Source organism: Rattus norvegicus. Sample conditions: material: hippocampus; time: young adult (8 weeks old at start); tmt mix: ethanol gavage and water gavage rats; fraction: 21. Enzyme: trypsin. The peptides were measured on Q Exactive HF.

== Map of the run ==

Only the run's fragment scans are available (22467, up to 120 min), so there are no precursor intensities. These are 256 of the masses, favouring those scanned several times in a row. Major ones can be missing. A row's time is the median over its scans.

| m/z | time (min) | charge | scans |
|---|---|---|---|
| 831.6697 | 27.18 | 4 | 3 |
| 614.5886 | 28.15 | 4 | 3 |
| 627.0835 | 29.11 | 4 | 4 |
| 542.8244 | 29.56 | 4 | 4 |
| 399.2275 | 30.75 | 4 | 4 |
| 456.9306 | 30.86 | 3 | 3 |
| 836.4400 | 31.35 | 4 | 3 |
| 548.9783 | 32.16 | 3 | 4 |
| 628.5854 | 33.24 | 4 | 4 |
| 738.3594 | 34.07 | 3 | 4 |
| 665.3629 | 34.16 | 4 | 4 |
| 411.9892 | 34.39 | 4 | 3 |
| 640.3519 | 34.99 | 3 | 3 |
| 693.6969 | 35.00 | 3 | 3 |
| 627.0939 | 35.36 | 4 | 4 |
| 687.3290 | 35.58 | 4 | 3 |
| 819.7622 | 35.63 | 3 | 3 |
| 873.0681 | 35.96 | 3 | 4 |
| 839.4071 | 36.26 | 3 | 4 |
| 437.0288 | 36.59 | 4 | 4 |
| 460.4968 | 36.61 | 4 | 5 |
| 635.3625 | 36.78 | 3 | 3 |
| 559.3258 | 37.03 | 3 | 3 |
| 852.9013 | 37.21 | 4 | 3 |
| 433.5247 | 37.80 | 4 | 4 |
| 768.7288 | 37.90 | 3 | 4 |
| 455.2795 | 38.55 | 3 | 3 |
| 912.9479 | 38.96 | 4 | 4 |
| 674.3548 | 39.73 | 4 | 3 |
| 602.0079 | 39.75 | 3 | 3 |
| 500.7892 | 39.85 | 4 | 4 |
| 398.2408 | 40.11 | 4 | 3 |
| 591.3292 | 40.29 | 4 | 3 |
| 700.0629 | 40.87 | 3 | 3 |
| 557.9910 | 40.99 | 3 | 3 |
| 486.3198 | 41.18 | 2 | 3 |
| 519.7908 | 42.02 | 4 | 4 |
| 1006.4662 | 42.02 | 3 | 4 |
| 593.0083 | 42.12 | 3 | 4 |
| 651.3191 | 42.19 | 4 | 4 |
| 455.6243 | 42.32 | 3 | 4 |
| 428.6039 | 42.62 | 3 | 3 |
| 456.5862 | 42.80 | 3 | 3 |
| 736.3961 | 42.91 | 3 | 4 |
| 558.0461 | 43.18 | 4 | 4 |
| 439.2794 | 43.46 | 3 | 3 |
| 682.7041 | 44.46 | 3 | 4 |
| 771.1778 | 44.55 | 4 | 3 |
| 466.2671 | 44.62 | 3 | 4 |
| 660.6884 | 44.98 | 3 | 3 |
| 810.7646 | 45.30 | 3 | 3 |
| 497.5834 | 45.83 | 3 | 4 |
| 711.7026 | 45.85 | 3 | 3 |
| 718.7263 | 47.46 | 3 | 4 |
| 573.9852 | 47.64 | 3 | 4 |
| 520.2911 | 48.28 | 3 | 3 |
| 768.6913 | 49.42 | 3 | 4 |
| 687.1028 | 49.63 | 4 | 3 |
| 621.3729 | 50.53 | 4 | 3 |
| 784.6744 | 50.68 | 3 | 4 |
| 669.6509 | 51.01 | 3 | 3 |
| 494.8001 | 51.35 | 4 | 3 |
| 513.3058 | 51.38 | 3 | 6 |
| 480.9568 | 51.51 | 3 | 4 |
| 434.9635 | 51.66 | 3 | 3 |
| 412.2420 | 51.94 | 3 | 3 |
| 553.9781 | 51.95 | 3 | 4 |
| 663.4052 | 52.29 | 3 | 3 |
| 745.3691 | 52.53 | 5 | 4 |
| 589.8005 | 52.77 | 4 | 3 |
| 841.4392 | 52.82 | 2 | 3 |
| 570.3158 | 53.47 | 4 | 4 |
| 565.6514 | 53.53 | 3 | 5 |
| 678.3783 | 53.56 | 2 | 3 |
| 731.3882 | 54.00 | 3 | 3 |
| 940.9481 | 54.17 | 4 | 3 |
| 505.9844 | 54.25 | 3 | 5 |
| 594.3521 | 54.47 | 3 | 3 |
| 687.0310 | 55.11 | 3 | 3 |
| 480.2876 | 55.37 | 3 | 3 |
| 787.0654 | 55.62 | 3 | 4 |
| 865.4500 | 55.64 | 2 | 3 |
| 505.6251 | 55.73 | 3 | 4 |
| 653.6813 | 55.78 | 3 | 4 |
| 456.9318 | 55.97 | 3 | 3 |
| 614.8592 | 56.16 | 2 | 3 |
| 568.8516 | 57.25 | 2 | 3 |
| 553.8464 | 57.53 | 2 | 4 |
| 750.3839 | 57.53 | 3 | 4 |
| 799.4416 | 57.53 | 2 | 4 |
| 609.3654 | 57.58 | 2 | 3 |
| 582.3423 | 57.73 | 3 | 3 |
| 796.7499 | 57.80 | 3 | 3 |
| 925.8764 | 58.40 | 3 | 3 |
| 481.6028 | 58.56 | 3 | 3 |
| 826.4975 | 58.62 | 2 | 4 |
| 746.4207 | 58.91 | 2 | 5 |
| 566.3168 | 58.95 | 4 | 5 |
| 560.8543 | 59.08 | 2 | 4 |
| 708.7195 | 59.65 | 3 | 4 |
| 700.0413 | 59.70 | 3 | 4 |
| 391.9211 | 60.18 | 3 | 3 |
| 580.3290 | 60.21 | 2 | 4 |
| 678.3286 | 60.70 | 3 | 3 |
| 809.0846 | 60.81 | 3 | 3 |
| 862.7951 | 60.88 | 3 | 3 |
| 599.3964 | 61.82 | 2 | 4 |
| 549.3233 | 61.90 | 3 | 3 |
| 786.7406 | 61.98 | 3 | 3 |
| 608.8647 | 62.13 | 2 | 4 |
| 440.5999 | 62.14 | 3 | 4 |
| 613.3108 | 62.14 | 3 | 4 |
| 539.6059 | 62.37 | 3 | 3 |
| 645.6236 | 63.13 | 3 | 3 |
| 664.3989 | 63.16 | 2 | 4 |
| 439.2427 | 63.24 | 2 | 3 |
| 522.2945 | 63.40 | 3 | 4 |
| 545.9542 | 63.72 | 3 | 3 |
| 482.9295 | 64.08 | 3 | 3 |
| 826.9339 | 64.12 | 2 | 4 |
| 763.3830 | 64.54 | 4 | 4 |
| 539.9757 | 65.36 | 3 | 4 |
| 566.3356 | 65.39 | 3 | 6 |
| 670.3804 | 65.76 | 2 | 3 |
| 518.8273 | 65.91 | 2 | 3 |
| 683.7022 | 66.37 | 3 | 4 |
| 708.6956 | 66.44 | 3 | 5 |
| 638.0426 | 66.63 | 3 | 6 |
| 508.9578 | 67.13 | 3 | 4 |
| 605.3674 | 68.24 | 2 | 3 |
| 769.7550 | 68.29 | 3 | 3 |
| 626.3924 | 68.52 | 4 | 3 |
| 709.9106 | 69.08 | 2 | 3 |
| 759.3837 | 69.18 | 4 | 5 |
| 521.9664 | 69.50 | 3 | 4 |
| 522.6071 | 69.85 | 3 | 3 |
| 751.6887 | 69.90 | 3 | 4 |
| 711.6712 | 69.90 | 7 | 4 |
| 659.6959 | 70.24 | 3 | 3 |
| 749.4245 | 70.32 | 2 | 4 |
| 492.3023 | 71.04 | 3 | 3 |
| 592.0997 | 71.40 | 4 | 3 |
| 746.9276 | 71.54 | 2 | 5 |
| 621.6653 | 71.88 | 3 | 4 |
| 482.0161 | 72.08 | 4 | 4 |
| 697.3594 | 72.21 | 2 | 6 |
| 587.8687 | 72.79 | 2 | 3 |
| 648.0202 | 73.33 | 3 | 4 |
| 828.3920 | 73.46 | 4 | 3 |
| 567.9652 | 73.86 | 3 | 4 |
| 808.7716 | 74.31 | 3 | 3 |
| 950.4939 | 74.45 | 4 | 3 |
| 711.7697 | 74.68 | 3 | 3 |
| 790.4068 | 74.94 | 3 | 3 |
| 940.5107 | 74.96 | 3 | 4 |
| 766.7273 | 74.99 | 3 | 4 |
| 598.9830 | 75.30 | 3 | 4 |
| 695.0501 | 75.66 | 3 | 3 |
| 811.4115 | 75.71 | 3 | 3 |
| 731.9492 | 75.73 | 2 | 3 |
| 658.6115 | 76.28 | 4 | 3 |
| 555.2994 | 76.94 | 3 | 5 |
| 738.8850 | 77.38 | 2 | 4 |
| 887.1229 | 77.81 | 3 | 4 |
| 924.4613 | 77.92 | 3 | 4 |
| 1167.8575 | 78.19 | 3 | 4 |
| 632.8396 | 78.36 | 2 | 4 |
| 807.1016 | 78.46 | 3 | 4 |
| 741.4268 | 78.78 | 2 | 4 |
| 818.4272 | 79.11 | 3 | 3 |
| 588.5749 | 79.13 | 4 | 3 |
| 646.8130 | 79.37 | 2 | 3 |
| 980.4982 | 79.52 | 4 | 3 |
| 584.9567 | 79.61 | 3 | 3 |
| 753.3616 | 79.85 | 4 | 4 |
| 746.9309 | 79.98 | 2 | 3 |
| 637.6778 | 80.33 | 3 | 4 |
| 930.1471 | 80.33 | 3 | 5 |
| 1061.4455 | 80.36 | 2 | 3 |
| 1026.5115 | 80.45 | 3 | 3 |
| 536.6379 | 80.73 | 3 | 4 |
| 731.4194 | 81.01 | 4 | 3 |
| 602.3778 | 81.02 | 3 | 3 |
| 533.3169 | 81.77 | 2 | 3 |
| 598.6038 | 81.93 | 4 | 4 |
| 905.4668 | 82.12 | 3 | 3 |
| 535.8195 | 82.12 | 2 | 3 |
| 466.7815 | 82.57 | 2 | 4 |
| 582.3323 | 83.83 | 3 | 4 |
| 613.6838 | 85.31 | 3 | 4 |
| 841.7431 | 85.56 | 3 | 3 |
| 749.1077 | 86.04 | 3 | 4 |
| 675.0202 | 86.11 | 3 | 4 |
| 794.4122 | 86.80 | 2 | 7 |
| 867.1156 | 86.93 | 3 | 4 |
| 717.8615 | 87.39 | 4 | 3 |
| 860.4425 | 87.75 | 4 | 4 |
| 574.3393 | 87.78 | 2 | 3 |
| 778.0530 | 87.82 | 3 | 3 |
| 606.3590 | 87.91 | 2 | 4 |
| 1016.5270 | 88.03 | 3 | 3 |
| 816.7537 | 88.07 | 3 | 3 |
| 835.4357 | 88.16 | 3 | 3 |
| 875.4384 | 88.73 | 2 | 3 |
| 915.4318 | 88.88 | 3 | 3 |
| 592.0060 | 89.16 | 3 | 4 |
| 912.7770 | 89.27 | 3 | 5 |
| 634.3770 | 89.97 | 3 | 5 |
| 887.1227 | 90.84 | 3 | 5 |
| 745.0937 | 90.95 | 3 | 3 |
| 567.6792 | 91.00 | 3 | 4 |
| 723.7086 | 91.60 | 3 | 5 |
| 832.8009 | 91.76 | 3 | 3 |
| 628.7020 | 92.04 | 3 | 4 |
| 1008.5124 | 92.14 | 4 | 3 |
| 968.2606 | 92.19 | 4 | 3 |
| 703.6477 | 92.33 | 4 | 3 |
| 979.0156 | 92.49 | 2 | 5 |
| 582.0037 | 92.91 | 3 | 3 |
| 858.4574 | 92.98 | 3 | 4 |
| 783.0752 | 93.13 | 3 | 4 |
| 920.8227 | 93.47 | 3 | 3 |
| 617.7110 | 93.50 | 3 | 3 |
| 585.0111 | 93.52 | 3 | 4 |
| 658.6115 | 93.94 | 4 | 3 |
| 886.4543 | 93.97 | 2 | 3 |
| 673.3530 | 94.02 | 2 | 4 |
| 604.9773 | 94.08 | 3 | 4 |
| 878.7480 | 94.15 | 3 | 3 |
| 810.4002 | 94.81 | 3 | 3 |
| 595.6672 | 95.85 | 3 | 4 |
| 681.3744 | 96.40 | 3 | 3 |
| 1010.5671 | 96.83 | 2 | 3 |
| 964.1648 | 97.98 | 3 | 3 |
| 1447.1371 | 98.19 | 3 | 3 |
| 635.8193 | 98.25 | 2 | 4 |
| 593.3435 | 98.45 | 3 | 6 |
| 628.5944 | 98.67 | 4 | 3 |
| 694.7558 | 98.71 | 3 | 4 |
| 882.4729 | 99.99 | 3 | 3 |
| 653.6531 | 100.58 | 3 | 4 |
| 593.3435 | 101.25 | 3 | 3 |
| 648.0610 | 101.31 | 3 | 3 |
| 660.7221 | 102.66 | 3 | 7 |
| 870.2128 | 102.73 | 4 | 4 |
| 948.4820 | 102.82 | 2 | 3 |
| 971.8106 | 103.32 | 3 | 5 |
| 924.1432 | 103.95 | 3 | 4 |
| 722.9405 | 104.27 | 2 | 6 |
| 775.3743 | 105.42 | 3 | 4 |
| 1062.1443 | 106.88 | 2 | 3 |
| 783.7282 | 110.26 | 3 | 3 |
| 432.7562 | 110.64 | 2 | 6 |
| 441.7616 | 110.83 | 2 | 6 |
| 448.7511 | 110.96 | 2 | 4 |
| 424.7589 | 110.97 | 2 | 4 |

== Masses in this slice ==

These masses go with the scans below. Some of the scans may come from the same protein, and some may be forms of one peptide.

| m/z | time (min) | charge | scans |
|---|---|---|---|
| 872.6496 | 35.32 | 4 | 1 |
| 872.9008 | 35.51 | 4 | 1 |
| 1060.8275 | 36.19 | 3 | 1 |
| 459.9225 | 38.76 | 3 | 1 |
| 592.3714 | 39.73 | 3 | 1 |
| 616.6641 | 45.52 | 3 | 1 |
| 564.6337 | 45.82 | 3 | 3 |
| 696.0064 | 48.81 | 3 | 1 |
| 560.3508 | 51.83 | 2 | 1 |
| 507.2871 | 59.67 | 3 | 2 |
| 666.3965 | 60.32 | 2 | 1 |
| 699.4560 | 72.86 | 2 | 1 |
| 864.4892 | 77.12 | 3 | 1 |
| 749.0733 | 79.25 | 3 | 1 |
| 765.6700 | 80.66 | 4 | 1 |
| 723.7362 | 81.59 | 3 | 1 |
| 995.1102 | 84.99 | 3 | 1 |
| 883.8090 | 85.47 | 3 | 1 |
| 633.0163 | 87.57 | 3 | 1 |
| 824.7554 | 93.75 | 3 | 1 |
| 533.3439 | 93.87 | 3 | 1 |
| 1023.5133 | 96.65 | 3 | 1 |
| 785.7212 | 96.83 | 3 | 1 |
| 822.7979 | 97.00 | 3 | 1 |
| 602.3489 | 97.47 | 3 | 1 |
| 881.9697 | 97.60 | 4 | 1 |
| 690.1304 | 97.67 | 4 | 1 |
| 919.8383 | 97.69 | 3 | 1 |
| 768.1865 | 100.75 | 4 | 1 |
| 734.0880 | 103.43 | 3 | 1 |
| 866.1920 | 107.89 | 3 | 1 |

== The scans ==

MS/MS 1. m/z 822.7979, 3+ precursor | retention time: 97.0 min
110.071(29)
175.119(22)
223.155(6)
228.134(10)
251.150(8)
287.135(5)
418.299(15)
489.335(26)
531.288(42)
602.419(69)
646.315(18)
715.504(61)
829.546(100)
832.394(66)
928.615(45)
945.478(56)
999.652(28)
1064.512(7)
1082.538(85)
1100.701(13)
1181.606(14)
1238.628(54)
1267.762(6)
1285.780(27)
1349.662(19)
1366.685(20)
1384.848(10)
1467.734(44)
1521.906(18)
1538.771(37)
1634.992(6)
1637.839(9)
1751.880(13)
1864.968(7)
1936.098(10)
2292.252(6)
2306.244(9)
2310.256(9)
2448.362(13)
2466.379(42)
Annotated peaks: 175.119 is y1; 531.288 is y4; 646.315 is y5; 832.394 is y6; 945.478 is y7; 1082.538 is y8; 1181.606 is y9; 1238.628 is y10; 1366.685 is y11; 1467.734 is y12; 1538.771 is y13; 1637.839 is y14; 1751.880 is y15; 1864.968 is y16; 418.299 is b1; 489.335 is b2; 602.419 is b3; 715.504 is b4; 829.546 is b5; 928.615 is b6; 999.652 is b7; 1100.701 is b8; 1285.780 is b10; 1384.848 is b11; 1521.906 is b12; 1634.992 is b13; 1936.098 is b15; 2292.252 is b18; 1349.662 is y11-NH3; 1267.762 is b10-H2O; 2466.379 is prec; 223.155 is int. HL-CO; 228.134 is int. LN; 251.150 is int. HL; 287.135 is int. TQG; 110.071 is imm H
Call: [TMTpro]-LALLNVATQGVHLWDLQDR
Chance of being right: 99%

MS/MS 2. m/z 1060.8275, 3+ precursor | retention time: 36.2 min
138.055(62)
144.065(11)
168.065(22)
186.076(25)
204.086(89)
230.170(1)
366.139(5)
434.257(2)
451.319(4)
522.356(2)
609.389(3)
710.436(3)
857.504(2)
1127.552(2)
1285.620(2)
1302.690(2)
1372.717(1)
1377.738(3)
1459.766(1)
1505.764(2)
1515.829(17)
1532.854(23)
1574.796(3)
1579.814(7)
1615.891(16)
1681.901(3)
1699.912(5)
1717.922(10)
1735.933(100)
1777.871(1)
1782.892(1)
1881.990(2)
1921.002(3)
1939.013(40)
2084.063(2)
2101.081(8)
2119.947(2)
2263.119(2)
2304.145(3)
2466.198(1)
Annotated peaks: 451.319 is y1; 522.356 is y2; 609.389 is y3; 710.436 is y4; 857.504 is y5; 434.257 is b1; 138.055 is ox HexNAc fragment; 144.065 is ox HexNAc fragment; 168.065 is ox HexNAc-2H2O; 186.076 is ox HexNAc-H2O; 204.086 is ox HexNAc; 366.139 is ox HexHexNAc; 1532.854 is Y0; 1735.933 is Y1; 1881.990 is Y1+Fuc; 1939.013 is Y2; 2101.081 is Y3; 2263.119 is Y4
Call: [TMTpro]-EQN[Glycan:HexNAc5Hex3Fuc1]FTSAK[TMTpro]
Chance of being right: 90%

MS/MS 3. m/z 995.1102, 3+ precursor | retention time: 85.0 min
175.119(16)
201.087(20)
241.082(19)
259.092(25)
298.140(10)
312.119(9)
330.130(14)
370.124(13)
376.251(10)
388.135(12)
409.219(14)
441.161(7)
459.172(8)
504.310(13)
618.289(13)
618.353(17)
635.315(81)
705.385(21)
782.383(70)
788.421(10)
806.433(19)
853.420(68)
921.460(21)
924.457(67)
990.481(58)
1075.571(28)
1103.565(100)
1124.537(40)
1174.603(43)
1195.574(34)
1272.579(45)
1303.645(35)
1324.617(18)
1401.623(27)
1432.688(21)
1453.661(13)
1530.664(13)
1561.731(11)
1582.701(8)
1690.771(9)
Annotated peaks: 175.119 is y1; 409.219 is y3; 635.315 is y5; 782.383 is y6; 853.420 is y7; 924.457 is y8; 1124.537 is y10; 1195.574 is y11; 1324.617 is y12; 1453.661 is y13; 1582.701 is y14; 376.251 is b1; 504.310 is b2; 618.353 is b3; 705.385 is b4; 806.433 is b5; 921.460 is b6; 1272.579 is b9; 1401.623 is b10; 1530.664 is b11; 618.289 is y5-NH3; 788.421 is b5-H2O; 990.481 is b7-H3PO4; 1103.565 is b8-H3PO4; 1174.603 is b9-H3PO4; 1303.645 is b10-H3PO4; 1432.688 is b11-H3PO4; 1561.731 is b12-H3PO4; 1690.771 is b13-H3PO4; 201.087 is int. AE; 241.082 is int. EE-H2O; 259.092 is int. EE; 298.140 is int. PEA; 312.119 is int. AEE-H2O; 330.130 is int. AEE; 370.124 is int. EEE-H2O; 388.135 is int. EEE; 459.172 is int. AEEE
Call: [TMTpro]-AQNSTDS[Phospho]LAEEEEAEAAAFPEAYR
Chance of being right: 99%

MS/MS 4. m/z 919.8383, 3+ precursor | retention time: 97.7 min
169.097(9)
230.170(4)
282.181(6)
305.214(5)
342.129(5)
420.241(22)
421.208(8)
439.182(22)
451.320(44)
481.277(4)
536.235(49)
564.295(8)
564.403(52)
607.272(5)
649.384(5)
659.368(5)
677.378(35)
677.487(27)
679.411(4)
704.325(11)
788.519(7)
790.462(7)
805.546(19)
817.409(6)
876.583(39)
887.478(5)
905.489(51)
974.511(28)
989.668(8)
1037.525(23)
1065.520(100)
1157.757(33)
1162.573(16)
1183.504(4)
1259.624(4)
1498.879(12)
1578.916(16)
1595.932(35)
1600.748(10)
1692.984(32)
Annotated peaks: 451.320 is y1; 564.403 is y2; 677.487 is y3; 805.546 is y4; 876.583 is y5; 989.668 is y6; 1157.757 is y8; 1498.879 is y11; 1595.932 is y12; 1692.984 is y13; 420.241 is b1; 564.295 is b3; 677.378 is b4; 790.462 is b5; 905.489 is b6; 1065.520 is b7; 1162.573 is b8; 1259.624 is b9; 1600.748 is b12; 788.519 is y4-NH3; 1578.916 is y12-NH3; 659.368 is b4-H2O; 887.478 is b6-H2O; 649.384 is a4; 1037.525 is a7; 169.097 is int. PA; 282.181 is int. PAI; 342.129 is int. PED; 421.208 is int. PPPE; 439.182 is int. PPED; 481.277 is int. PAIAQ; 536.235 is int. PPPED; 607.272 is int. PPEDPA; 305.214 is tag ion
Call: [TMTpro]-N[Deamidated]GSLLDC[Carbamidomethyl]PPPEDPAIAQLLK[TMTpro]
Chance of being right: 99%

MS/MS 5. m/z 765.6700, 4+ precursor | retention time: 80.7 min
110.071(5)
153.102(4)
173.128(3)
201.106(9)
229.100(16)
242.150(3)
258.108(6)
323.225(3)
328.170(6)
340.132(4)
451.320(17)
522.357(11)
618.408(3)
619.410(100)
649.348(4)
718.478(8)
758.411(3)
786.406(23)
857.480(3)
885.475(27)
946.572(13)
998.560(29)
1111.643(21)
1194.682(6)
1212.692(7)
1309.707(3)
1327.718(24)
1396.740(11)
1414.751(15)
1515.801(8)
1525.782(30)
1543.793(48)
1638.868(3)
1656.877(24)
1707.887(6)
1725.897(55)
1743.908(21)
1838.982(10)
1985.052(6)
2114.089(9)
Annotated peaks: 451.320 is y1; 522.357 is y2; 619.410 is y3; 718.478 is y4; 946.572 is y6; 649.348 is b4; 786.406 is b5; 885.475 is b6; 998.560 is b7; 1111.643 is b8; 1212.692 is b9; 1327.718 is b10; 1414.751 is b11; 1543.793 is b12; 1656.877 is b13; 1743.908 is b14; 1985.052 is b16; 2114.089 is b17; 1194.682 is b9-H2O; 1309.707 is b10-H2O; 1396.740 is b11-H2O; 1525.782 is b12-H2O; 1638.868 is b13-H2O; 1725.897 is b14-H2O; 1838.982 is b15-H2O; 758.411 is a5; 857.480 is a6; 1515.801 is a12; 201.106 is int. PM-CO; 229.100 is int. PM; 242.150 is int. LQ; 258.108 is int. QE; 328.170 is int. PMV; 110.071 is imm H
Call: [TMTpro]-DATGHVLLTDSELSLQEPMVPAK[TMTpro]
Chance of being right: 99%

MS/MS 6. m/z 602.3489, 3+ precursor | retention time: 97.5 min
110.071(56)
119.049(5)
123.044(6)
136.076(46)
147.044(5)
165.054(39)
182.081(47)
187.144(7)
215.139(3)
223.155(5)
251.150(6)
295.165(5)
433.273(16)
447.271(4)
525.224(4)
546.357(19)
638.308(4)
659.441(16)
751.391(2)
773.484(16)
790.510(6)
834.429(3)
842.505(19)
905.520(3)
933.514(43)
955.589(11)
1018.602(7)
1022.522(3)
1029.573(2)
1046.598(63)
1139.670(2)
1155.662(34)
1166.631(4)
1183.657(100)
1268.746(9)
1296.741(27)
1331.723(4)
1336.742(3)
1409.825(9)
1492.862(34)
Annotated peaks: 182.081 is y1; 295.165 is y2; 433.273 is b1; 546.357 is b2; 659.441 is b3; 773.484 is b4; 933.514 is b5; 1046.598 is b6; 1183.657 is b7; 1296.741 is b8; 1409.825 is b9; 1029.573 is b6-NH3; 1166.631 is b7-NH3; 1492.862 is b10-H2O; 905.520 is a5; 1018.602 is a6; 1155.662 is a7; 1268.746 is a8; 187.144 is int. IT-CO; 215.139 is int. IT; 223.155 is int. LH-CO; 251.150 is int. LH; 525.224 is int. NC[Carbamidomethyl]LH; 110.071 is imm H; 136.076 is imm Y
Call: [TMTpro]-QLLNC[Carbamidomethyl]LHIITLY
Chance of being right: 99%

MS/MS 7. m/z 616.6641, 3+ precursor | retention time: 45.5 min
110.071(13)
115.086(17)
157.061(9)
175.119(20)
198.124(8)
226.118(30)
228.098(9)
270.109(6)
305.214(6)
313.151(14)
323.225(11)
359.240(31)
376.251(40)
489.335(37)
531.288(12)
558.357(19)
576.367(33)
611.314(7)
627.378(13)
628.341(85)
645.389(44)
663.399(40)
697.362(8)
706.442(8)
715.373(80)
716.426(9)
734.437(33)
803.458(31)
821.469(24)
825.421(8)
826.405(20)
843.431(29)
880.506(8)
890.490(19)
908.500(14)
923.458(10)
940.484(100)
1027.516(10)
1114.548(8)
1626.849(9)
Annotated peaks: 175.119 is y1; 359.240 is y3; 531.288 is y5; 628.341 is y6; 715.373 is y7; 843.431 is y8; 940.484 is y9; 1027.516 is y10; 1114.548 is y11; 376.251 is b1; 489.335 is b2; 576.367 is b3; 663.399 is b4; 734.437 is b5; 821.469 is b6; 908.500 is b7; 611.314 is y6-NH3; 697.362 is y7-H2O; 825.421 is y8-H2O; 826.405 is y8-NH3; 923.458 is y9-NH3; 558.357 is b3-H2O; 645.389 is b4-H2O; 716.426 is b5-H2O; 803.458 is b6-H2O; 890.490 is b7-H2O; 706.442 is a5; 880.506 is a7; 198.124 is int. PQ-CO; 226.118 is int. PQ; 270.109 is int. PGD; 313.151 is int. SPQ; 305.214 is tag ion
Call: [TMTpro]-AISSASSPQSPGDALR
Chance of being right: 99%

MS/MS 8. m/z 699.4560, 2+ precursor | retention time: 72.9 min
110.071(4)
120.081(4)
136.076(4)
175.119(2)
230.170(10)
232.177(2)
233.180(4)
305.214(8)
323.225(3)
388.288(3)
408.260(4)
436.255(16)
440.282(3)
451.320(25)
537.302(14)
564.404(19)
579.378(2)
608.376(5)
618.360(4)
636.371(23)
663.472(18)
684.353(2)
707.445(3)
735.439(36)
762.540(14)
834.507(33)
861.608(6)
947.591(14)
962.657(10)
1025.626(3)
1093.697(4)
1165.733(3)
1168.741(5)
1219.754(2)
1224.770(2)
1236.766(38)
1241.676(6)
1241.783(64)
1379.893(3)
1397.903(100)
Annotated peaks: 451.320 is y1; 564.404 is y2; 663.472 is y3; 762.540 is y4; 861.608 is y5; 962.657 is y6; 436.255 is b1; 537.302 is b2; 636.371 is b3; 735.439 is b4; 834.507 is b5; 947.591 is b6; 618.360 is b3-H2O; 408.260 is a1; 608.376 is a3; 707.445 is a4; 1397.903 is prec; 305.214 is tag ion
Call: [TMTpro]-MTVVVLK[TMTpro]
Chance of being right: 99%

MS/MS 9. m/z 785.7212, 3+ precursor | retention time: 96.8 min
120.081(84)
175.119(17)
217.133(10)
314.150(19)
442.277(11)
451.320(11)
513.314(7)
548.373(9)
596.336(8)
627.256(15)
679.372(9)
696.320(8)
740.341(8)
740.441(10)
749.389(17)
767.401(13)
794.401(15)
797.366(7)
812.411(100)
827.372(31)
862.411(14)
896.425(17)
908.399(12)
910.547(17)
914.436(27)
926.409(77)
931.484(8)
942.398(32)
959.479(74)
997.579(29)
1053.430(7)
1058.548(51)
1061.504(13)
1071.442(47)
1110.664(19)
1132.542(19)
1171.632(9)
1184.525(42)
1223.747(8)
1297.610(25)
Annotated peaks: 175.119 is y1; 627.256 is y4; 740.341 is y5; 827.372 is y6; 942.398 is y7; 1071.442 is y8; 1184.525 is y9; 1297.610 is y10; 596.336 is b3; 812.411 is b5; 959.479 is b6; 1058.548 is b7; 1171.632 is b8; 1053.430 is y8-H2O; 679.372 is b4-H2O; 794.401 is b5-H2O; 931.484 is a6; 120.081 is imm F
Call: [TMTpro]-SFGTDFVILEDSIC[Carbamidomethyl]YER
Chance of being right: 99%
Probably mixed in: [TMTpro]-NFNSM[Oxidation]FAIISGLNLAPVAR, 3+, precursor 785.77. Ions: 442.277 is y4; 513.314 is y5; 740.441 is y7; 767.401 is b4; 910.547 is y9; 914.436 is b5; 997.579 is y10; 1061.504 is b6; 1110.664 is y11; 1132.542 is b7; 1223.747 is y12

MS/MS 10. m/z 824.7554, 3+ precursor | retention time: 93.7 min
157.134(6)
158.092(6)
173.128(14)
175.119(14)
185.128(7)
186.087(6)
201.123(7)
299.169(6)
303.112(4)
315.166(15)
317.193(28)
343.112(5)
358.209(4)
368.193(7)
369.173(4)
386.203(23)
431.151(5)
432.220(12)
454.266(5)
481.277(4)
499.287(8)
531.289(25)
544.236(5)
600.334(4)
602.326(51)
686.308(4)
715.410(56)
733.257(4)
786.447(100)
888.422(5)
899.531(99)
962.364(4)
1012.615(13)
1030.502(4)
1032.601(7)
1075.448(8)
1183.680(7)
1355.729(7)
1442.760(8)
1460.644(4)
Annotated peaks: 175.119 is y1; 317.193 is y3; 432.220 is y4; 531.289 is y5; 602.326 is y6; 715.410 is y7; 358.209 is y7²⁺; 786.447 is y8; 899.531 is y9; 1012.615 is y10; 1183.680 is y12; 1355.729 is y14; 1442.760 is y15; 201.123 is b2; 315.166 is b3; 386.203 is b4; 499.287 is b5; 600.334 is b6; 888.422 is b8; 1030.502 is b10; 1460.644 is b15; 158.092 is y1-NH3; 368.193 is b4-H2O; 369.173 is b4-NH3; 481.277 is b5-H2O; 173.128 is a2; 157.134 is int. AL-CO; 185.128 is int. AL; 186.087 is int. NA; 299.169 is int. LNA; 303.112 is int. C[Carbamidomethyl]AA
Call: SLNALTQC[Carbamidomethyl]AASGDGNILALAVDAAR
Chance of being right: 99%

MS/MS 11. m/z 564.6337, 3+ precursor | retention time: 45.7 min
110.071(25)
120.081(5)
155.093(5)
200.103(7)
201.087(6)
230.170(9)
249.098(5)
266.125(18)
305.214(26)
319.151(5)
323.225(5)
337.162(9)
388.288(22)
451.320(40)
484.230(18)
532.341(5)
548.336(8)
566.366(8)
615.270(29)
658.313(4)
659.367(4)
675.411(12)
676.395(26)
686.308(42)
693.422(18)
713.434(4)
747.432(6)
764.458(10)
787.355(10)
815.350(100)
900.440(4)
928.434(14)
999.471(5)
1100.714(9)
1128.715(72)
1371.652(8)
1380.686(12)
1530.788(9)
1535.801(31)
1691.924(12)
Annotated peaks: 451.320 is y1; 693.422 is y3; 764.458 is y4; 266.125 is b2; 337.162 is b3; 484.230 is b4; 615.270 is b5; 686.308 is b6; 815.350 is b7; 928.434 is b8; 999.471 is b9; 548.336 is y2-NH3; 675.411 is y3-H2O; 676.395 is y3-NH3; 747.432 is y4-NH3; 249.098 is b2-NH3; 319.151 is b3-H2O; 658.313 is a6; 787.355 is a7; 900.440 is a8; 200.103 is int. QA; 201.087 is int. AE; 110.071 is imm H; 120.081 is imm F; 305.214 is tag ion
Call: HQAFMAELAQNK[TMTpro]
Chance of being right: 99%

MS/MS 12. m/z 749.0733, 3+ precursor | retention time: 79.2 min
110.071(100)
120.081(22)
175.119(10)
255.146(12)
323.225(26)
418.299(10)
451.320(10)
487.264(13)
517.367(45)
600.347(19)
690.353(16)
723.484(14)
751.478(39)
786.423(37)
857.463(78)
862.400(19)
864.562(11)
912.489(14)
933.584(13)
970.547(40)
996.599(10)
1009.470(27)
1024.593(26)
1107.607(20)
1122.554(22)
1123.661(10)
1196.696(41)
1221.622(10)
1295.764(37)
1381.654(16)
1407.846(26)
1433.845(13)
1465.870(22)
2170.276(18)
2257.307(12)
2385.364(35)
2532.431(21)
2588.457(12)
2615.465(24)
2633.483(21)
Annotated peaks: 175.119 is y1; 690.353 is y6; 862.400 is y8; 1009.470 is y9; 1122.554 is y10; 1221.622 is y11; 1381.654 is y12; 418.299 is b1; 517.367 is b2; 751.478 is b4; 864.562 is b5; 1024.593 is b6; 1123.661 is b7; 723.484 is a4; 996.599 is a6; 110.071 is imm H; 120.081 is imm F
Call: [TMTpro]-LVPHLC[Carbamidomethyl]VLFGDSNSQVR
Chance of being right: 99%

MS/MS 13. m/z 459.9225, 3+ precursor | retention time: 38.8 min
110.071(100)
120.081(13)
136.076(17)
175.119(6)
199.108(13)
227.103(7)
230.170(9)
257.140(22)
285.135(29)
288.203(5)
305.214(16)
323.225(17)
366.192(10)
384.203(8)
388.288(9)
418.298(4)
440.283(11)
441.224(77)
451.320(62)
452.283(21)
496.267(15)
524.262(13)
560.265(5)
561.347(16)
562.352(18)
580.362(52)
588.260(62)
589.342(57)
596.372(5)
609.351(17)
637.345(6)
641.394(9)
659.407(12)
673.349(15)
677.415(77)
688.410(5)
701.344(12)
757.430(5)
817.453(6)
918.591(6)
Annotated peaks: 451.320 is y1; 580.362 is y2; 677.415 is y3; 285.135 is b2; 384.203 is b3; 441.224 is b4; 588.260 is b5; 701.344 is b6; 562.352 is y2-H2O; 659.407 is y3-H2O; 366.192 is b3-H2O; 524.262 is b5-CH4SO; 637.345 is b6-CH4SO; 257.140 is a2; 560.265 is a5; 673.349 is a6; 199.108 is int. PE-CO; 227.103 is int. PE; 110.071 is imm H; 120.081 is imm F; 305.214 is tag ion
Call: HFVGM[Oxidation]LPEK[TMTpro]
Chance of being right: 99%

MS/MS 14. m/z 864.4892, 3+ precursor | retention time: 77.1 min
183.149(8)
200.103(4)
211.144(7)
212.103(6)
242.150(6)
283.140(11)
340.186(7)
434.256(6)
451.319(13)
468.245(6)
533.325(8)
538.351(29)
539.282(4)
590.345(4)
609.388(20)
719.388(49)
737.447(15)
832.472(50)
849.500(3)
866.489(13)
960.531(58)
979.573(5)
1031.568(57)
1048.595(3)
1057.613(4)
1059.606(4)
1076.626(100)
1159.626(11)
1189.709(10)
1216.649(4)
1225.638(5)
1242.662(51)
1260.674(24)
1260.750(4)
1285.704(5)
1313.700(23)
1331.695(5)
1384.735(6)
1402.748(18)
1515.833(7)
Annotated peaks: 451.319 is y1; 538.351 is y2; 609.388 is y3; 737.447 is y4; 866.489 is y5; 979.573 is y6; 1076.626 is y7; 1189.709 is y8; 1260.750 is y9; 434.256 is b1; 533.325 is b2; 590.345 is b3; 719.388 is b4; 832.472 is b5; 960.531 is b6; 1031.568 is b7; 1159.626 is b8; 1260.674 is b9; 1402.748 is b11; 1515.833 is b12; 1059.606 is y7-NH3; 1242.662 is b9-H2O; 1313.700 is b10-H2O; 1384.735 is b11-H2O; 183.149 is int. LP-CO; 200.103 is int. QA; 211.144 is int. LP; 242.150 is int. LQ; 340.186 is int. PLE; 468.245 is int. PLEQ; 539.282 is int. PLEQA
Call: [TMTpro]-EVGELQAQTAALPLEQASK[TMTpro]
Chance of being right: 99%

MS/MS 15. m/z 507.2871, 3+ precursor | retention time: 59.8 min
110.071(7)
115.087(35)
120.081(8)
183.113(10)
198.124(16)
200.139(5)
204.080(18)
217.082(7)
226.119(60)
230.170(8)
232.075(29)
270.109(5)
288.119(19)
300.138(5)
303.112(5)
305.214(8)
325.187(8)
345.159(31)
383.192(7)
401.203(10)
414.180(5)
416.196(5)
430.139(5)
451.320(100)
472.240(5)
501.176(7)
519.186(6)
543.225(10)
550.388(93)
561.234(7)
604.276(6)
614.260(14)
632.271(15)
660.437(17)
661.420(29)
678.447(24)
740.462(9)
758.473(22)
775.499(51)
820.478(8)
Annotated peaks: 451.320 is y1; 550.388 is y2; 678.447 is y3; 775.499 is y4; 232.075 is b2; 345.159 is b3; 561.234 is b5; 632.271 is b6; 660.437 is y3-H2O; 661.420 is y3-NH3; 758.473 is y4-NH3; 414.180 is b4-H2O; 543.225 is b5-H2O; 614.260 is b6-H2O; 204.080 is a2; 604.276 is a6; 198.124 is int. PQ-CO; 217.082 is int. SE; 226.119 is int. PQ; 270.109 is int. SEA-H2O; 288.119 is int. SEA; 325.187 is int. PQV; 401.203 is int. ALSE; 305.214 is tag ion
Call: C[Carbamidomethyl]ALSEALPQVK[TMTpro]
Chance of being right: 99%

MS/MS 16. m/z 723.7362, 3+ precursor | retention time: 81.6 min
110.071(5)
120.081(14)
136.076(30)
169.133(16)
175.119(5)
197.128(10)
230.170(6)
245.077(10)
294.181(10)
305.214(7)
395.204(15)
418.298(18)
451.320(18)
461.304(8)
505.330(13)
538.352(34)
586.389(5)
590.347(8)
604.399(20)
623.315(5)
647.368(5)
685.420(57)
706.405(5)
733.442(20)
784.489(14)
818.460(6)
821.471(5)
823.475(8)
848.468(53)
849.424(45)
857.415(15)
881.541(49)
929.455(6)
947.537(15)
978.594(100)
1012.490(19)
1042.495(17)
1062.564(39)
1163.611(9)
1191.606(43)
Annotated peaks: 451.320 is y1; 538.352 is y2; 685.420 is y3; 784.489 is y4; 881.541 is y5; 978.594 is y6; 418.298 is b1; 505.330 is b2; 604.399 is b3; 733.442 is b4; 848.468 is b5; 947.537 is b6; 1062.564 is b7; 1191.606 is b8; 586.389 is b3-H2O; 1163.611 is a8; 169.133 is int. PV-CO; 197.128 is int. PV; 245.077 is int. ED; 294.181 is int. PPV; 120.081 is imm F; 305.214 is tag ion
Call: [TMTpro]-ISVEDVDEPPVFSK[TMTpro]
Chance of being right: 99%

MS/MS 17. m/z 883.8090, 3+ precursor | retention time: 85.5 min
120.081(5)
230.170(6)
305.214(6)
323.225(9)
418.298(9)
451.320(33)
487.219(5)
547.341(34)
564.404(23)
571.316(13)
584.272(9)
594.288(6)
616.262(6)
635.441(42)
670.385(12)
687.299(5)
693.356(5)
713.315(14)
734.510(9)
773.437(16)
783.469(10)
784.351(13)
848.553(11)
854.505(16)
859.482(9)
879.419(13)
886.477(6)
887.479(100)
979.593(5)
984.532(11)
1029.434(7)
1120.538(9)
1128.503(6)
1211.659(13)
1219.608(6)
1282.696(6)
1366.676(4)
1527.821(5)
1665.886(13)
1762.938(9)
Annotated peaks: 451.320 is y1; 564.404 is y2; 635.441 is y3; 734.510 is y4; 848.553 is y5; 979.593 is y6; 1665.886 is y12; 1762.938 is y13; 418.298 is b1; 547.341 is b2; 773.437 is b4; 887.479 is b5; 984.532 is b6; 859.482 is a5; 487.219 is int. PPYE; 584.272 is int. PPPYE; 616.262 is int. PPYEE; 687.299 is int. PPYEEA; 713.315 is int. PPPYEE; 305.214 is tag ion
Call: [TMTpro]-LEPENPPPYEEAMNVALK[TMTpro]
Chance of being right: 99%
Probably mixed in: [TMTpro]-EHVIAIEDAFVNSQEWTLSR, 3+, precursor 883.46. Ions: 571.316 is b2; 670.385 is b3; 783.469 is b4; 854.505 is b5; 1120.538 is y9; 1211.659 is b8; 1219.608 is y10; 1282.696 is b9; 1366.676 is y11

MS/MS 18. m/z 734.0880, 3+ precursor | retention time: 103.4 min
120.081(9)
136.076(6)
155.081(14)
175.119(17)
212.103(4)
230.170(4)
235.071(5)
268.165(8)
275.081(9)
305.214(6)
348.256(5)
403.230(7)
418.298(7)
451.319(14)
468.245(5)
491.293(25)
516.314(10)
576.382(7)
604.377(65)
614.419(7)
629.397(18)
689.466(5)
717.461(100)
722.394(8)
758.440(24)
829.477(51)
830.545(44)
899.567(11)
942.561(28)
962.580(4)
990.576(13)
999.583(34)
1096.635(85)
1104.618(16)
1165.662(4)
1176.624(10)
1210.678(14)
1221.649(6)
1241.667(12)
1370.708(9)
Annotated peaks: 175.119 is y1; 403.230 is y3; 516.314 is y4; 629.397 is y5; 758.440 is y6; 829.477 is y7; 942.561 is y8; 999.583 is y9; 1096.635 is y10; 1210.678 is y11; 1370.708 is y12; 491.293 is b1; 604.377 is b2; 717.461 is b3; 830.545 is b4; 990.576 is b5; 1104.618 is b6; 1241.667 is b8-NH3; 576.382 is a2; 689.466 is a3; 962.580 is a5; 155.081 is int. PG; 212.103 is int. NP; 268.165 is int. PGL; 275.081 is int. C[Carbamidomethyl]N; 468.245 is int. PGLAE; 305.214 is tag ion
Call: [TMTpro]-WLLLC[Carbamidomethyl]NPGLAEIIVER
Chance of being right: 99%

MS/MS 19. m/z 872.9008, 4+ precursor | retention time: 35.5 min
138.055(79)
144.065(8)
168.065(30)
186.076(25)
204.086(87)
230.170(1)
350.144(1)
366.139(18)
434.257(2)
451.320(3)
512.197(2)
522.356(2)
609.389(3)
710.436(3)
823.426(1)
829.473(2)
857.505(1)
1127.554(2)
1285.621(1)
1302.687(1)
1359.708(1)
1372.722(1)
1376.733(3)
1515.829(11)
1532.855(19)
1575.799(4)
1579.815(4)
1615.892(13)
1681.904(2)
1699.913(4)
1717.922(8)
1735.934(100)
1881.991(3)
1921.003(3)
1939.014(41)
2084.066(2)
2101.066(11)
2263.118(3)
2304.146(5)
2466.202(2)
Annotated peaks: 451.320 is y1; 522.356 is y2; 609.389 is y3; 710.436 is y4; 857.505 is y5; 434.257 is b1; 823.426 is b4; 138.055 is ox HexNAc fragment; 144.065 is ox HexNAc fragment; 168.065 is ox HexNAc-2H2O; 186.076 is ox HexNAc-H2O; 204.086 is ox HexNAc; 366.139 is ox HexHexNAc; 512.197 is ox HexHexNAcFuc; 1532.855 is Y0; 1735.934 is Y1; 1881.991 is Y1+Fuc; 1939.014 is Y2; 2101.066 is Y3; 2263.118 is Y4
Call: [TMTpro]-EQNFTSAK[TMTpro] plus an N-glycan near 1956 Da; its composition is open
Chance of being right: 90%

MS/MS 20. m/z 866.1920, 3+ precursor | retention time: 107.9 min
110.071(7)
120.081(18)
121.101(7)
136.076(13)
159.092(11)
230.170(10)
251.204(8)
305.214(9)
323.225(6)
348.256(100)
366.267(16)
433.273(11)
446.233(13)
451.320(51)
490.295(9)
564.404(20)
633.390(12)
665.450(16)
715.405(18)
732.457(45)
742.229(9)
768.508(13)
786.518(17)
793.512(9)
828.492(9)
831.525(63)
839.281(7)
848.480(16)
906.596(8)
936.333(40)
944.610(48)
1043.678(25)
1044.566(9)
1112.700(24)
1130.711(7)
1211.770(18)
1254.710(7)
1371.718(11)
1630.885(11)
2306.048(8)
Annotated peaks: 451.320 is y1; 564.404 is y2; 665.450 is y3; 793.512 is y4; 906.596 is y5; 1254.710 is y8; 633.390 is b4; 732.457 is b5; 831.525 is b6; 944.610 is b7; 1043.678 is b8; 1130.711 is b9; 1112.700 is b9-H2O; 1211.770 is b10-H2O; 348.256 is a1; 305.214 is tag ion
Call: [TMTpro]-ASGLVVLVSVITSC[Carbamidomethyl]LQTLK[TMTpro]
Chance of being right: 99%

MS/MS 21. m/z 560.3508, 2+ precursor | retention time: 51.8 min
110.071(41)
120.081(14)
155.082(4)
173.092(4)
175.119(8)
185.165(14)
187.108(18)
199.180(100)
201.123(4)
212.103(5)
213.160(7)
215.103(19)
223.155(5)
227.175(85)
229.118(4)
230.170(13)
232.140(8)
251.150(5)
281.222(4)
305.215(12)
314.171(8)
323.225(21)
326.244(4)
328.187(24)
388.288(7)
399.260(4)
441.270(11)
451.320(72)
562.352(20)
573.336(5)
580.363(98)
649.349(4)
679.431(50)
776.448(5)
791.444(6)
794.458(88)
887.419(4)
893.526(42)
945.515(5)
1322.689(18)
Annotated peaks: 451.320 is y1; 580.363 is y2; 679.431 is y3; 794.458 is y4; 893.526 is y5; 227.175 is b2; 326.244 is b3; 441.270 is b4; 562.352 is y2-H2O; 776.448 is y4-H2O; 199.180 is a2; 185.165 is int. LV-CO; 187.108 is int. VD-CO; 201.123 is int. VE-CO; 213.160 is int. LV; 215.103 is int. VD; 229.118 is int. VE; 314.171 is int. VDV; 328.187 is int. LVD; 305.215 is tag ion
Call: ILVDVEK[TMTpro]
Chance of being right: 98%

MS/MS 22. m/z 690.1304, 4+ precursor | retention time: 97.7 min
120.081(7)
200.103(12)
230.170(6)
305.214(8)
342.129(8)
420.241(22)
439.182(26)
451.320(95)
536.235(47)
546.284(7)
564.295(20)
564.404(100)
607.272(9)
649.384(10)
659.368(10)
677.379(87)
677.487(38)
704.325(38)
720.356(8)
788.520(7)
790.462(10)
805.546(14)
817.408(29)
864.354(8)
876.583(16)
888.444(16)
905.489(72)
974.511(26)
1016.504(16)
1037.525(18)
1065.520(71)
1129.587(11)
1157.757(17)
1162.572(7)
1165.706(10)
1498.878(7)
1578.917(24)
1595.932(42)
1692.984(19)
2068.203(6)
The same neutral mass as scan 4, at another charge and at about the same time. Shared peaks include that scan's y2, y3, y4, y5, y8, y11, y12 and y13.
Annotated peaks: 451.320 is y1; 564.404 is y2; 677.487 is y3; 805.546 is y4; 876.583 is y5; 1157.757 is y8; 1498.878 is y11; 1595.932 is y12; 1692.984 is y13; 420.241 is b1; 564.295 is b3; 677.379 is b4; 790.462 is b5; 905.489 is b6; 1065.520 is b7; 1162.572 is b8; 788.520 is y4-NH3; 1578.917 is y12-NH3; 546.284 is b3-H2O; 659.368 is b4-H2O; 649.384 is a4; 1037.525 is a7; 200.103 is int. AQ; 342.129 is int. PED; 439.182 is int. PPED; 536.235 is int. PPPED; 607.272 is int. PPEDPA; 305.214 is tag ion
Call: [TMTpro]-N[Deamidated]GSLLDC[Carbamidomethyl]PPPEDPAIAQLLK[TMTpro]
Chance of being right: 99%

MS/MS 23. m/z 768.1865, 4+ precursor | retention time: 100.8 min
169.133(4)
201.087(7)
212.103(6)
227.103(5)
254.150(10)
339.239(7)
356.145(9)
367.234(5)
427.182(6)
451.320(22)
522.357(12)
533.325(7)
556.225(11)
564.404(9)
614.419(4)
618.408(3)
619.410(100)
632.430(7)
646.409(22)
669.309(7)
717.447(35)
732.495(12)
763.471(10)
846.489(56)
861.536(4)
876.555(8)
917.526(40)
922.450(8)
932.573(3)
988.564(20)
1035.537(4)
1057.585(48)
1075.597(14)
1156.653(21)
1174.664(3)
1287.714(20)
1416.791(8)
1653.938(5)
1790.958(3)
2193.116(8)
Annotated peaks: 451.320 is y1; 522.357 is y2; 619.410 is y3; 732.495 is y4; 861.536 is y5; 932.573 is y6; 1287.714 is y9; 1653.938 is y13; 533.325 is b2; 646.409 is b3; 717.447 is b4; 846.489 is b5; 917.526 is b6; 988.564 is b7; 1075.597 is b8; 1174.664 is b9; 1416.791 is b11; 1057.585 is b8-H2O; 1156.653 is b9-H2O; 201.087 is int. AE; 227.103 is int. EP; 254.150 is int. PVG; 356.145 is int. PEE; 367.234 is int. PVGL; 427.182 is int. PEEA; 556.225 is int. PEEAE; 669.309 is int. PEEAEL
Call: [TMTpro]-EVLAEAASVLEPVGLPEEAELPAK[TMTpro]
Chance of being right: 99%

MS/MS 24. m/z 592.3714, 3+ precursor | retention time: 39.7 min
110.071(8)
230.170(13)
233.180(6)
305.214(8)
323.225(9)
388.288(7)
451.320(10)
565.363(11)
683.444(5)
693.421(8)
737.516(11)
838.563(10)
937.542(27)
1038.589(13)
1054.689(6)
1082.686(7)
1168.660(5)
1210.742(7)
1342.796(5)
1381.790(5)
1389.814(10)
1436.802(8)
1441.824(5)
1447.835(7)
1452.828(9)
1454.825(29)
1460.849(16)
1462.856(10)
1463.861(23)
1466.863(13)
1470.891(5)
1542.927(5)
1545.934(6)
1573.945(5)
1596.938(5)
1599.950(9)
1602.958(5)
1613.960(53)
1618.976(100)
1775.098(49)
Annotated peaks: 451.320 is y1; 565.363 is y2; 693.421 is y3; 937.542 is y5; 1038.589 is y6; 737.516 is b1; 838.563 is b2; 1082.686 is b4; 1210.742 is b5; 1054.689 is a4; 1775.098 is prec; 305.214 is tag ion
Call: [TMTpro]-K[TMTpro]TPFQNK[TMTpro]
Chance of being right: 99%

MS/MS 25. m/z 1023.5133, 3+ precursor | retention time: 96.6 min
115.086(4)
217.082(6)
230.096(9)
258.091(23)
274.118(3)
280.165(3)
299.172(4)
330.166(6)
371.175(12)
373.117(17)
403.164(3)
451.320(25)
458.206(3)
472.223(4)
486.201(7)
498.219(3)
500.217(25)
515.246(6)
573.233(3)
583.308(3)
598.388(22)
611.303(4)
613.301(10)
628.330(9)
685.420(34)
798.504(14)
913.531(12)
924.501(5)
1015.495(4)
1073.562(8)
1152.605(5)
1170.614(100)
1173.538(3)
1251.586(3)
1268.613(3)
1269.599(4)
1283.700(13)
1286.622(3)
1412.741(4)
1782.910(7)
Annotated peaks: 451.320 is y1; 598.388 is y2; 685.420 is y3; 798.504 is y4; 913.531 is y5; 1073.562 is y6; 1170.614 is y7; 1283.700 is y8; 1412.741 is y9; 1782.910 is y12; 217.082 is b2; 330.166 is b3; 515.246 is b5; 628.330 is b6; 1173.538 is b12; 1286.622 is b13; 1152.605 is y7-H2O; 498.219 is b5-NH3; 611.303 is b6-NH3; 1268.613 is b13-H2O; 1269.599 is b13-NH3; 230.096 is int. PC[Carbamidomethyl]-CO; 258.091 is int. PC[Carbamidomethyl]; 299.172 is int. IAN; 371.175 is int. LPC[Carbamidomethyl]; 373.117 is int. PC[Carbamidomethyl]D; 403.164 is int. C[Carbamidomethyl]LE; 458.206 is int. SLPC[Carbamidomethyl]; 486.201 is int. LPC[Carbamidomethyl]D; 500.217 is int. PC[Carbamidomethyl]LE; 573.233 is int. PC[Carbamidomethyl]DLS; 613.301 is int. PC[Carbamidomethyl]LEL
Call: SEIANIQSGADSLPC[Carbamidomethyl]LELPC[Carbamidomethyl]DLSFK[TMTpro]
Chance of being right: 99%

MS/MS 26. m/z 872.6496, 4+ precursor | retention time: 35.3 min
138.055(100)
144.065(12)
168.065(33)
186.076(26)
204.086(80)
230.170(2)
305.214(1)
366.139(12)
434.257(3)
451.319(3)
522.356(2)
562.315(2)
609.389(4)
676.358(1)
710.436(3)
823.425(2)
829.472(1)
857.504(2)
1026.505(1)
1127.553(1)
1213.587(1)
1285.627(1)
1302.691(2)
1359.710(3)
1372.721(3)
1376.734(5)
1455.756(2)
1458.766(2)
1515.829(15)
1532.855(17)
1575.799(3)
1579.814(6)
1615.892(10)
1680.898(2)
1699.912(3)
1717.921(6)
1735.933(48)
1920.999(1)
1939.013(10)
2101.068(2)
Annotated peaks: 451.319 is y1; 522.356 is y2; 609.389 is y3; 710.436 is y4; 857.504 is y5; 434.257 is b1; 562.315 is b2; 676.358 is b3; 823.425 is b4; 138.055 is ox HexNAc fragment; 144.065 is ox HexNAc fragment; 168.065 is ox HexNAc-2H2O; 186.076 is ox HexNAc-H2O; 204.086 is ox HexNAc; 366.139 is ox HexHexNAc; 1532.855 is Y0; 1735.933 is Y1; 1939.013 is Y2; 2101.068 is Y3; 305.214 is tag ion
Call: [TMTpro]-EQNFTSAK[TMTpro] with an N-glycan of about 1955 Da, composition not settled
Chance of being right: 90%

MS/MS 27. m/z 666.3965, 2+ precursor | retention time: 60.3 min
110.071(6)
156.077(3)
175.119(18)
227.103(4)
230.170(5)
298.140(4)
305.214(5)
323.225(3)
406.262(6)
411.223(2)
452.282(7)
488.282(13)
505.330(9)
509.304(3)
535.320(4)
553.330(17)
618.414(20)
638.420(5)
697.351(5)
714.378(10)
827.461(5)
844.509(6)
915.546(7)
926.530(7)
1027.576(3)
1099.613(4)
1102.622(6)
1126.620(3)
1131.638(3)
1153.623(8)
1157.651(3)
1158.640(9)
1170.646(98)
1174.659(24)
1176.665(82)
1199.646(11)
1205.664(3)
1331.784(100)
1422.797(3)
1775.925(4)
Annotated peaks: 175.119 is y1; 488.282 is y4; 714.378 is y6; 827.461 is y7; 926.530 is y8; 406.262 is b1; 505.330 is b2; 618.414 is b3; 844.509 is b5; 915.546 is b6; 697.351 is y6-NH3; 1331.784 is prec; 298.140 is int. PEA; 411.223 is int. LPEA; 305.214 is tag ion
Call: [TMTpro]-TVLPEALER
Chance of being right: 99%

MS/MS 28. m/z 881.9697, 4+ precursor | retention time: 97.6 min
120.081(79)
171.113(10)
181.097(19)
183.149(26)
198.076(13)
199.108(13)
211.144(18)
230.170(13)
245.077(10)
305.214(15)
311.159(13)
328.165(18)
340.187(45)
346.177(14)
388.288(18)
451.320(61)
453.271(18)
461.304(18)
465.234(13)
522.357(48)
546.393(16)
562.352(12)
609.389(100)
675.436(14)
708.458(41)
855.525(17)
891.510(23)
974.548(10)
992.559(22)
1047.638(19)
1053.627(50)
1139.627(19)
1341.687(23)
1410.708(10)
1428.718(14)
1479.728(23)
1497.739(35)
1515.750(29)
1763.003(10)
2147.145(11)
Annotated peaks: 451.320 is y1; 522.357 is y2; 609.389 is y3; 708.458 is y4; 855.525 is y5; 1053.627 is y7; 546.393 is b2; 675.436 is b3; 891.510 is b5; 992.559 is b6; 1139.627 is b7; 1341.687 is b9; 1428.718 is b10; 1515.750 is b11; 974.548 is b6-H2O; 1410.708 is b10-H2O; 1497.739 is b11-H2O; 171.113 is int. PT-CO; 181.097 is int. PT-H2O; 183.149 is int. PI-CO; 199.108 is int. PT; 211.144 is int. PI; 245.077 is int. DE; 328.165 is int. FPT-H2O; 340.187 is int. PIE; 346.177 is int. FPT; 453.271 is int. PIEI; 562.352 is int. K[TMTpro]E; 120.081 is imm F; 305.214 is tag ion
Call: IK[TMTpro]ESETFSDSSPIEIIDEFPTFVSAK[TMTpro]
Chance of being right: 99%

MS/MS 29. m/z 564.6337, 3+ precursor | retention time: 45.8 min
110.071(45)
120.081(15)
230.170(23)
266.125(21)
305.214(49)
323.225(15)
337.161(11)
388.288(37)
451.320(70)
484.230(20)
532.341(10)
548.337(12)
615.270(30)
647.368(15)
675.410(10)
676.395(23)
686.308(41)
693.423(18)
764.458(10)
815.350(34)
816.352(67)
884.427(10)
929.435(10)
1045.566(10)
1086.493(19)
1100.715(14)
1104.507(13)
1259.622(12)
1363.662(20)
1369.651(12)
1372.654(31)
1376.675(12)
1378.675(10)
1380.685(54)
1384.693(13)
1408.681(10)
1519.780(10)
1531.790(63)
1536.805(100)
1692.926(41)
The same precursor as scan 11 and at about the same time. Shared peaks include scan 11's b3, b4, b5, b6, b7, y1, y3 and y4.
Annotated peaks: 451.320 is y1; 693.423 is y3; 764.458 is y4; 266.125 is b2; 337.161 is b3; 484.230 is b4; 615.270 is b5; 686.308 is b6; 815.350 is b7; 548.337 is y2-NH3; 675.410 is y3-H2O; 676.395 is y3-NH3; 1536.805 is y11-H2O; 110.071 is imm H; 120.081 is imm F; 305.214 is tag ion
Call: HQAFMAELAQNK[TMTpro]
Chance of being right: 99%

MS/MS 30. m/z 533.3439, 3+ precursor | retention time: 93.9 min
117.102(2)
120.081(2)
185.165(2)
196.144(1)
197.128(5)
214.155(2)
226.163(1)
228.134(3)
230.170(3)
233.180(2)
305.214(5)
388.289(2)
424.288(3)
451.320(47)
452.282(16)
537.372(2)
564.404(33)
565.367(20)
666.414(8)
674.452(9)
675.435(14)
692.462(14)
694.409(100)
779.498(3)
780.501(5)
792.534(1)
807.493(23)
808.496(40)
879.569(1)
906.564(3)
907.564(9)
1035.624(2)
Annotated peaks: 451.320 is y1; 226.163 is y1²⁺; 564.404 is y2; 692.462 is y3; 452.282 is b1; 565.367 is b2; 694.409 is b3; 807.493 is b4; 906.564 is b5; 674.452 is y3-H2O; 675.435 is y3-NH3; 424.288 is a1; 537.372 is a2; 666.414 is a3; 779.498 is a4; 228.134 is int. VQ; 120.081 is imm F; 305.214 is tag ion
Call: [TMTpro]-FLELVQLK[TMTpro]
Chance of being right: 99%

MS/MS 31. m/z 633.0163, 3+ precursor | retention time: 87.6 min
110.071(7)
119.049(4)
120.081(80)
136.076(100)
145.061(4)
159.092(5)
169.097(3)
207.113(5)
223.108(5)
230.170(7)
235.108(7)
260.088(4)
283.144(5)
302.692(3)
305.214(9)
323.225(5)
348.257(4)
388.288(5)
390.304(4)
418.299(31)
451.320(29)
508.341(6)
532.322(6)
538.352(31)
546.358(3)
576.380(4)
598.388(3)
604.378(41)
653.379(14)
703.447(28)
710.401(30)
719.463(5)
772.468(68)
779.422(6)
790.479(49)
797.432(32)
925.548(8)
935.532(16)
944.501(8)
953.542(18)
Annotated peaks: 451.320 is y1; 538.352 is y2; 653.379 is y3; 710.401 is y4; 797.432 is y5; 944.501 is y6; 418.299 is b1; 604.378 is b2; 703.447 is b3; 790.479 is b4; 953.542 is b5; 779.422 is y5-H2O; 772.468 is b4-H2O; 935.532 is b5-H2O; 390.304 is a1; 576.380 is a2; 925.548 is a5; 145.061 is int. SG; 207.113 is int. FS-CO; 235.108 is int. FS; 260.088 is int. SGD; 120.081 is imm F; 136.076 is imm Y; 159.092 is imm W; 305.214 is tag ion
Call: [TMTpro]-LWVSYFSGDSK[TMTpro]
Chance of being right: 99%

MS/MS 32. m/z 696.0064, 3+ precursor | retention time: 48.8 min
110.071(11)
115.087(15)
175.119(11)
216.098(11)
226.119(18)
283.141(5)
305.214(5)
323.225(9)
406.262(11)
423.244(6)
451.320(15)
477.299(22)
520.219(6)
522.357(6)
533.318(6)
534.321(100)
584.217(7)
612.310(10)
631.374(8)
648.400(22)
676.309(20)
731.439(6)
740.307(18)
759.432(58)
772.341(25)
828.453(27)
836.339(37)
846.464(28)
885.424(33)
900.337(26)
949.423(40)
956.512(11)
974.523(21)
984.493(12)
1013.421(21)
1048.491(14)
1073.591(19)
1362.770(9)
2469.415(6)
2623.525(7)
Annotated peaks: 175.119 is y1; 584.217 is y4; 740.307 is y6; 900.337 is y7; 1013.421 is y8; 406.262 is b1; 477.299 is b2; 534.321 is b3; 631.374 is b4; 759.432 is b5; 846.464 is b6; 974.523 is b7; 1073.591 is b8; 520.219 is y4-CH4SO; 676.309 is y6-CH4SO; 836.339 is y7-CH4SO; 949.423 is y8-CH4SO; 1048.491 is y9-CH4SO; 828.453 is b6-H2O; 956.512 is b7-H2O; 731.439 is a5; 216.098 is int. QS; 226.119 is int. PQ; 283.141 is int. GPQ; 305.214 is tag ion
Call: [TMTpro]-TAGPQSQVLC[Carbamidomethyl]GVM[Oxidation]M[Oxidation]DR
Chance of being right: 99%

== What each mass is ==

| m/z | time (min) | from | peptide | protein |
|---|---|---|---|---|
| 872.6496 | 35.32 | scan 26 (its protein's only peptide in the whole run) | [TMTpro]-EQNFTSAK[TMTpro], glycosylated (about 1955 Da of glycan, composition uncertain) | Cd47 (rests on one peptide) |
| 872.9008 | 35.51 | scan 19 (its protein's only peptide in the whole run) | [TMTpro]-EQNFTSAK[TMTpro], glycosylated (about 1956 Da of glycan, composition uncertain) | Cd47 (rests on one peptide) |
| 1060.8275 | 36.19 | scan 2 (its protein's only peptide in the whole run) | [TMTpro]-EQN[Glycan:HexNAc5Hex3Fuc1]FTSAK[TMTpro] | Cd47 (rests on one peptide) |
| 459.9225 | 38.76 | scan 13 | HFVGM[Oxidation]LPEK[TMTpro] | Dstn |
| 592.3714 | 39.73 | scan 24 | [TMTpro]-K[TMTpro]TPFQNK[TMTpro] | Zfr |
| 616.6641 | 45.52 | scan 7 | [TMTpro]-AISSASSPQSPGDALR | Zfr |
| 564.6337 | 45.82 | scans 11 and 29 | HQAFMAELAQNK[TMTpro] | Sptbn4 |
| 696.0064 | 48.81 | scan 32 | [TMTpro]-TAGPQSQVLC[Carbamidomethyl]GVM[Oxidation]M[Oxidation]DR | Add1 |
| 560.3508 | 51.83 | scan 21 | ILVDVEK[TMTpro] | Pygb |
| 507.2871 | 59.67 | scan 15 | C[Carbamidomethyl]ALSEALPQVK[TMTpro] | Zwint |
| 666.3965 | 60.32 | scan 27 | [TMTpro]-TVLPEALER | Pygb (or a close relative) |
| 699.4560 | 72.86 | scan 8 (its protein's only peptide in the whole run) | [TMTpro]-MTVVVLK[TMTpro] | Syt11 (rests on one peptide) |
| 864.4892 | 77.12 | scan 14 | [TMTpro]-EVGELQAQTAALPLEQASK[TMTpro] | Sptbn4 |
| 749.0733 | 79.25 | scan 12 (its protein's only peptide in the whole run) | [TMTpro]-LVPHLC[Carbamidomethyl]VLFGDSNSQVR | Clasp2 (rests on one peptide) |
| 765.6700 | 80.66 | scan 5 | [TMTpro]-DATGHVLLTDSELSLQEPMVPAK[TMTpro] | Ppfia4 |
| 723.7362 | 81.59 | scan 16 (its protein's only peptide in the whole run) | [TMTpro]-ISVEDVDEPPVFSK[TMTpro] | Cdh9 (rests on one peptide) |
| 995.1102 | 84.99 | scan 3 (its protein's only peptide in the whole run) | [TMTpro]-AQNSTDS[Phospho]LAEEEEAEAAAFPEAYR | Begain (rests on one peptide) |
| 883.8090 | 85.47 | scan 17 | [TMTpro]-LEPENPPPYEEAMNVALK[TMTpro] | Rtn4 |
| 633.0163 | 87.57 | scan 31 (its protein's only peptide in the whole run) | [TMTpro]-LWVSYFSGDSK[TMTpro] | Aars2 (rests on one peptide) |
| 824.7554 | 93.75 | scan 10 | SLNALTQC[Carbamidomethyl]AASGDGNILALAVDAAR | Mmut |
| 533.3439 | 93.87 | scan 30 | [TMTpro]-FLELVQLK[TMTpro] | Pik3r4 |
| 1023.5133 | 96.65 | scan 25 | SEIANIQSGADSLPC[Carbamidomethyl]LELPC[Carbamidomethyl]DLSFK[TMTpro] | Rtn4 |
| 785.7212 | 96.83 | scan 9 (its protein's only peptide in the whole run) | [TMTpro]-SFGTDFVILEDSIC[Carbamidomethyl]YER | Dpy19l3 (rests on one peptide) |
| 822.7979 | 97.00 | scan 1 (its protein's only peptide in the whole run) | [TMTpro]-LALLNVATQGVHLWDLQDR | Wdr26 (rests on one peptide) |
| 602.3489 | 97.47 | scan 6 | [TMTpro]-QLLNC[Carbamidomethyl]LHIITLY | Pygb (or a close relative) |
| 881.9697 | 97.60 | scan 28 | IK[TMTpro]ESETFSDSSPIEIIDEFPTFVSAK[TMTpro] | Rtn4 |
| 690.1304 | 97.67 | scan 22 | [TMTpro]-N[Deamidated]GSLLDC[Carbamidomethyl]PPPEDPAIAQLLK[TMTpro] | Pik3r4 |
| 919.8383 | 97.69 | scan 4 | [TMTpro]-N[Deamidated]GSLLDC[Carbamidomethyl]PPPEDPAIAQLLK[TMTpro] | Pik3r4 |
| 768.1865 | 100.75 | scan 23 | [TMTpro]-EVLAEAASVLEPVGLPEEAELPAK[TMTpro] | Zwint |
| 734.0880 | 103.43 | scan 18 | [TMTpro]-WLLLC[Carbamidomethyl]NPGLAEIIVER | Pygb |
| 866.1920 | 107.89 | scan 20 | [TMTpro]-ASGLVVLVSVITSC[Carbamidomethyl]LQTLK[TMTpro] | Pik3r4 |

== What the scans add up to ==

- Scans 4, 20, 22 and 30: 3 peptides of Phosphoinositide 3-kinase regulatory subunit 4 (Pik3r4, P0C0R5). These scans cover residues 372-390, 496-503 and 753-772 of its 1358 residues.
- Scans 6, 18, 21 and 27: 4 peptides of Glycogen phosphorylase, brain form (Pygb, P53534). These scans cover residues 353-359, 379-387, 492-507 and 577-588 of its 838 residues. 2 of the peptides could also come from a close relative.
- Scans 7 and 24: 2 peptides of Zinc finger RNA-binding protein (Zfr, Q562A2). These scans cover residues 311-317 and 953-968 of its 1073 residues.
- Scans 11, 14 and 29: 2 peptides of Spectrin, beta, non-erythrocytic 4 (Sptbn4, A0A0G2K677). These scans cover residues 1390-1401 and 1509-1527 of its 2609 residues.
- Scans 15 and 23: 2 peptides of Outer kinetochore KNL1 complex subunit ZWINT (Zwint, Q8VIL3). These scans cover residues 35-58 and 134-144 of its 266 residues.
- Scans 17, 25 and 28: 3 peptides of Reticulon-4 (Rtn4, Q9JK11). These scans cover residues 629-646, 827-852 and 871-895 of its 1163 residues.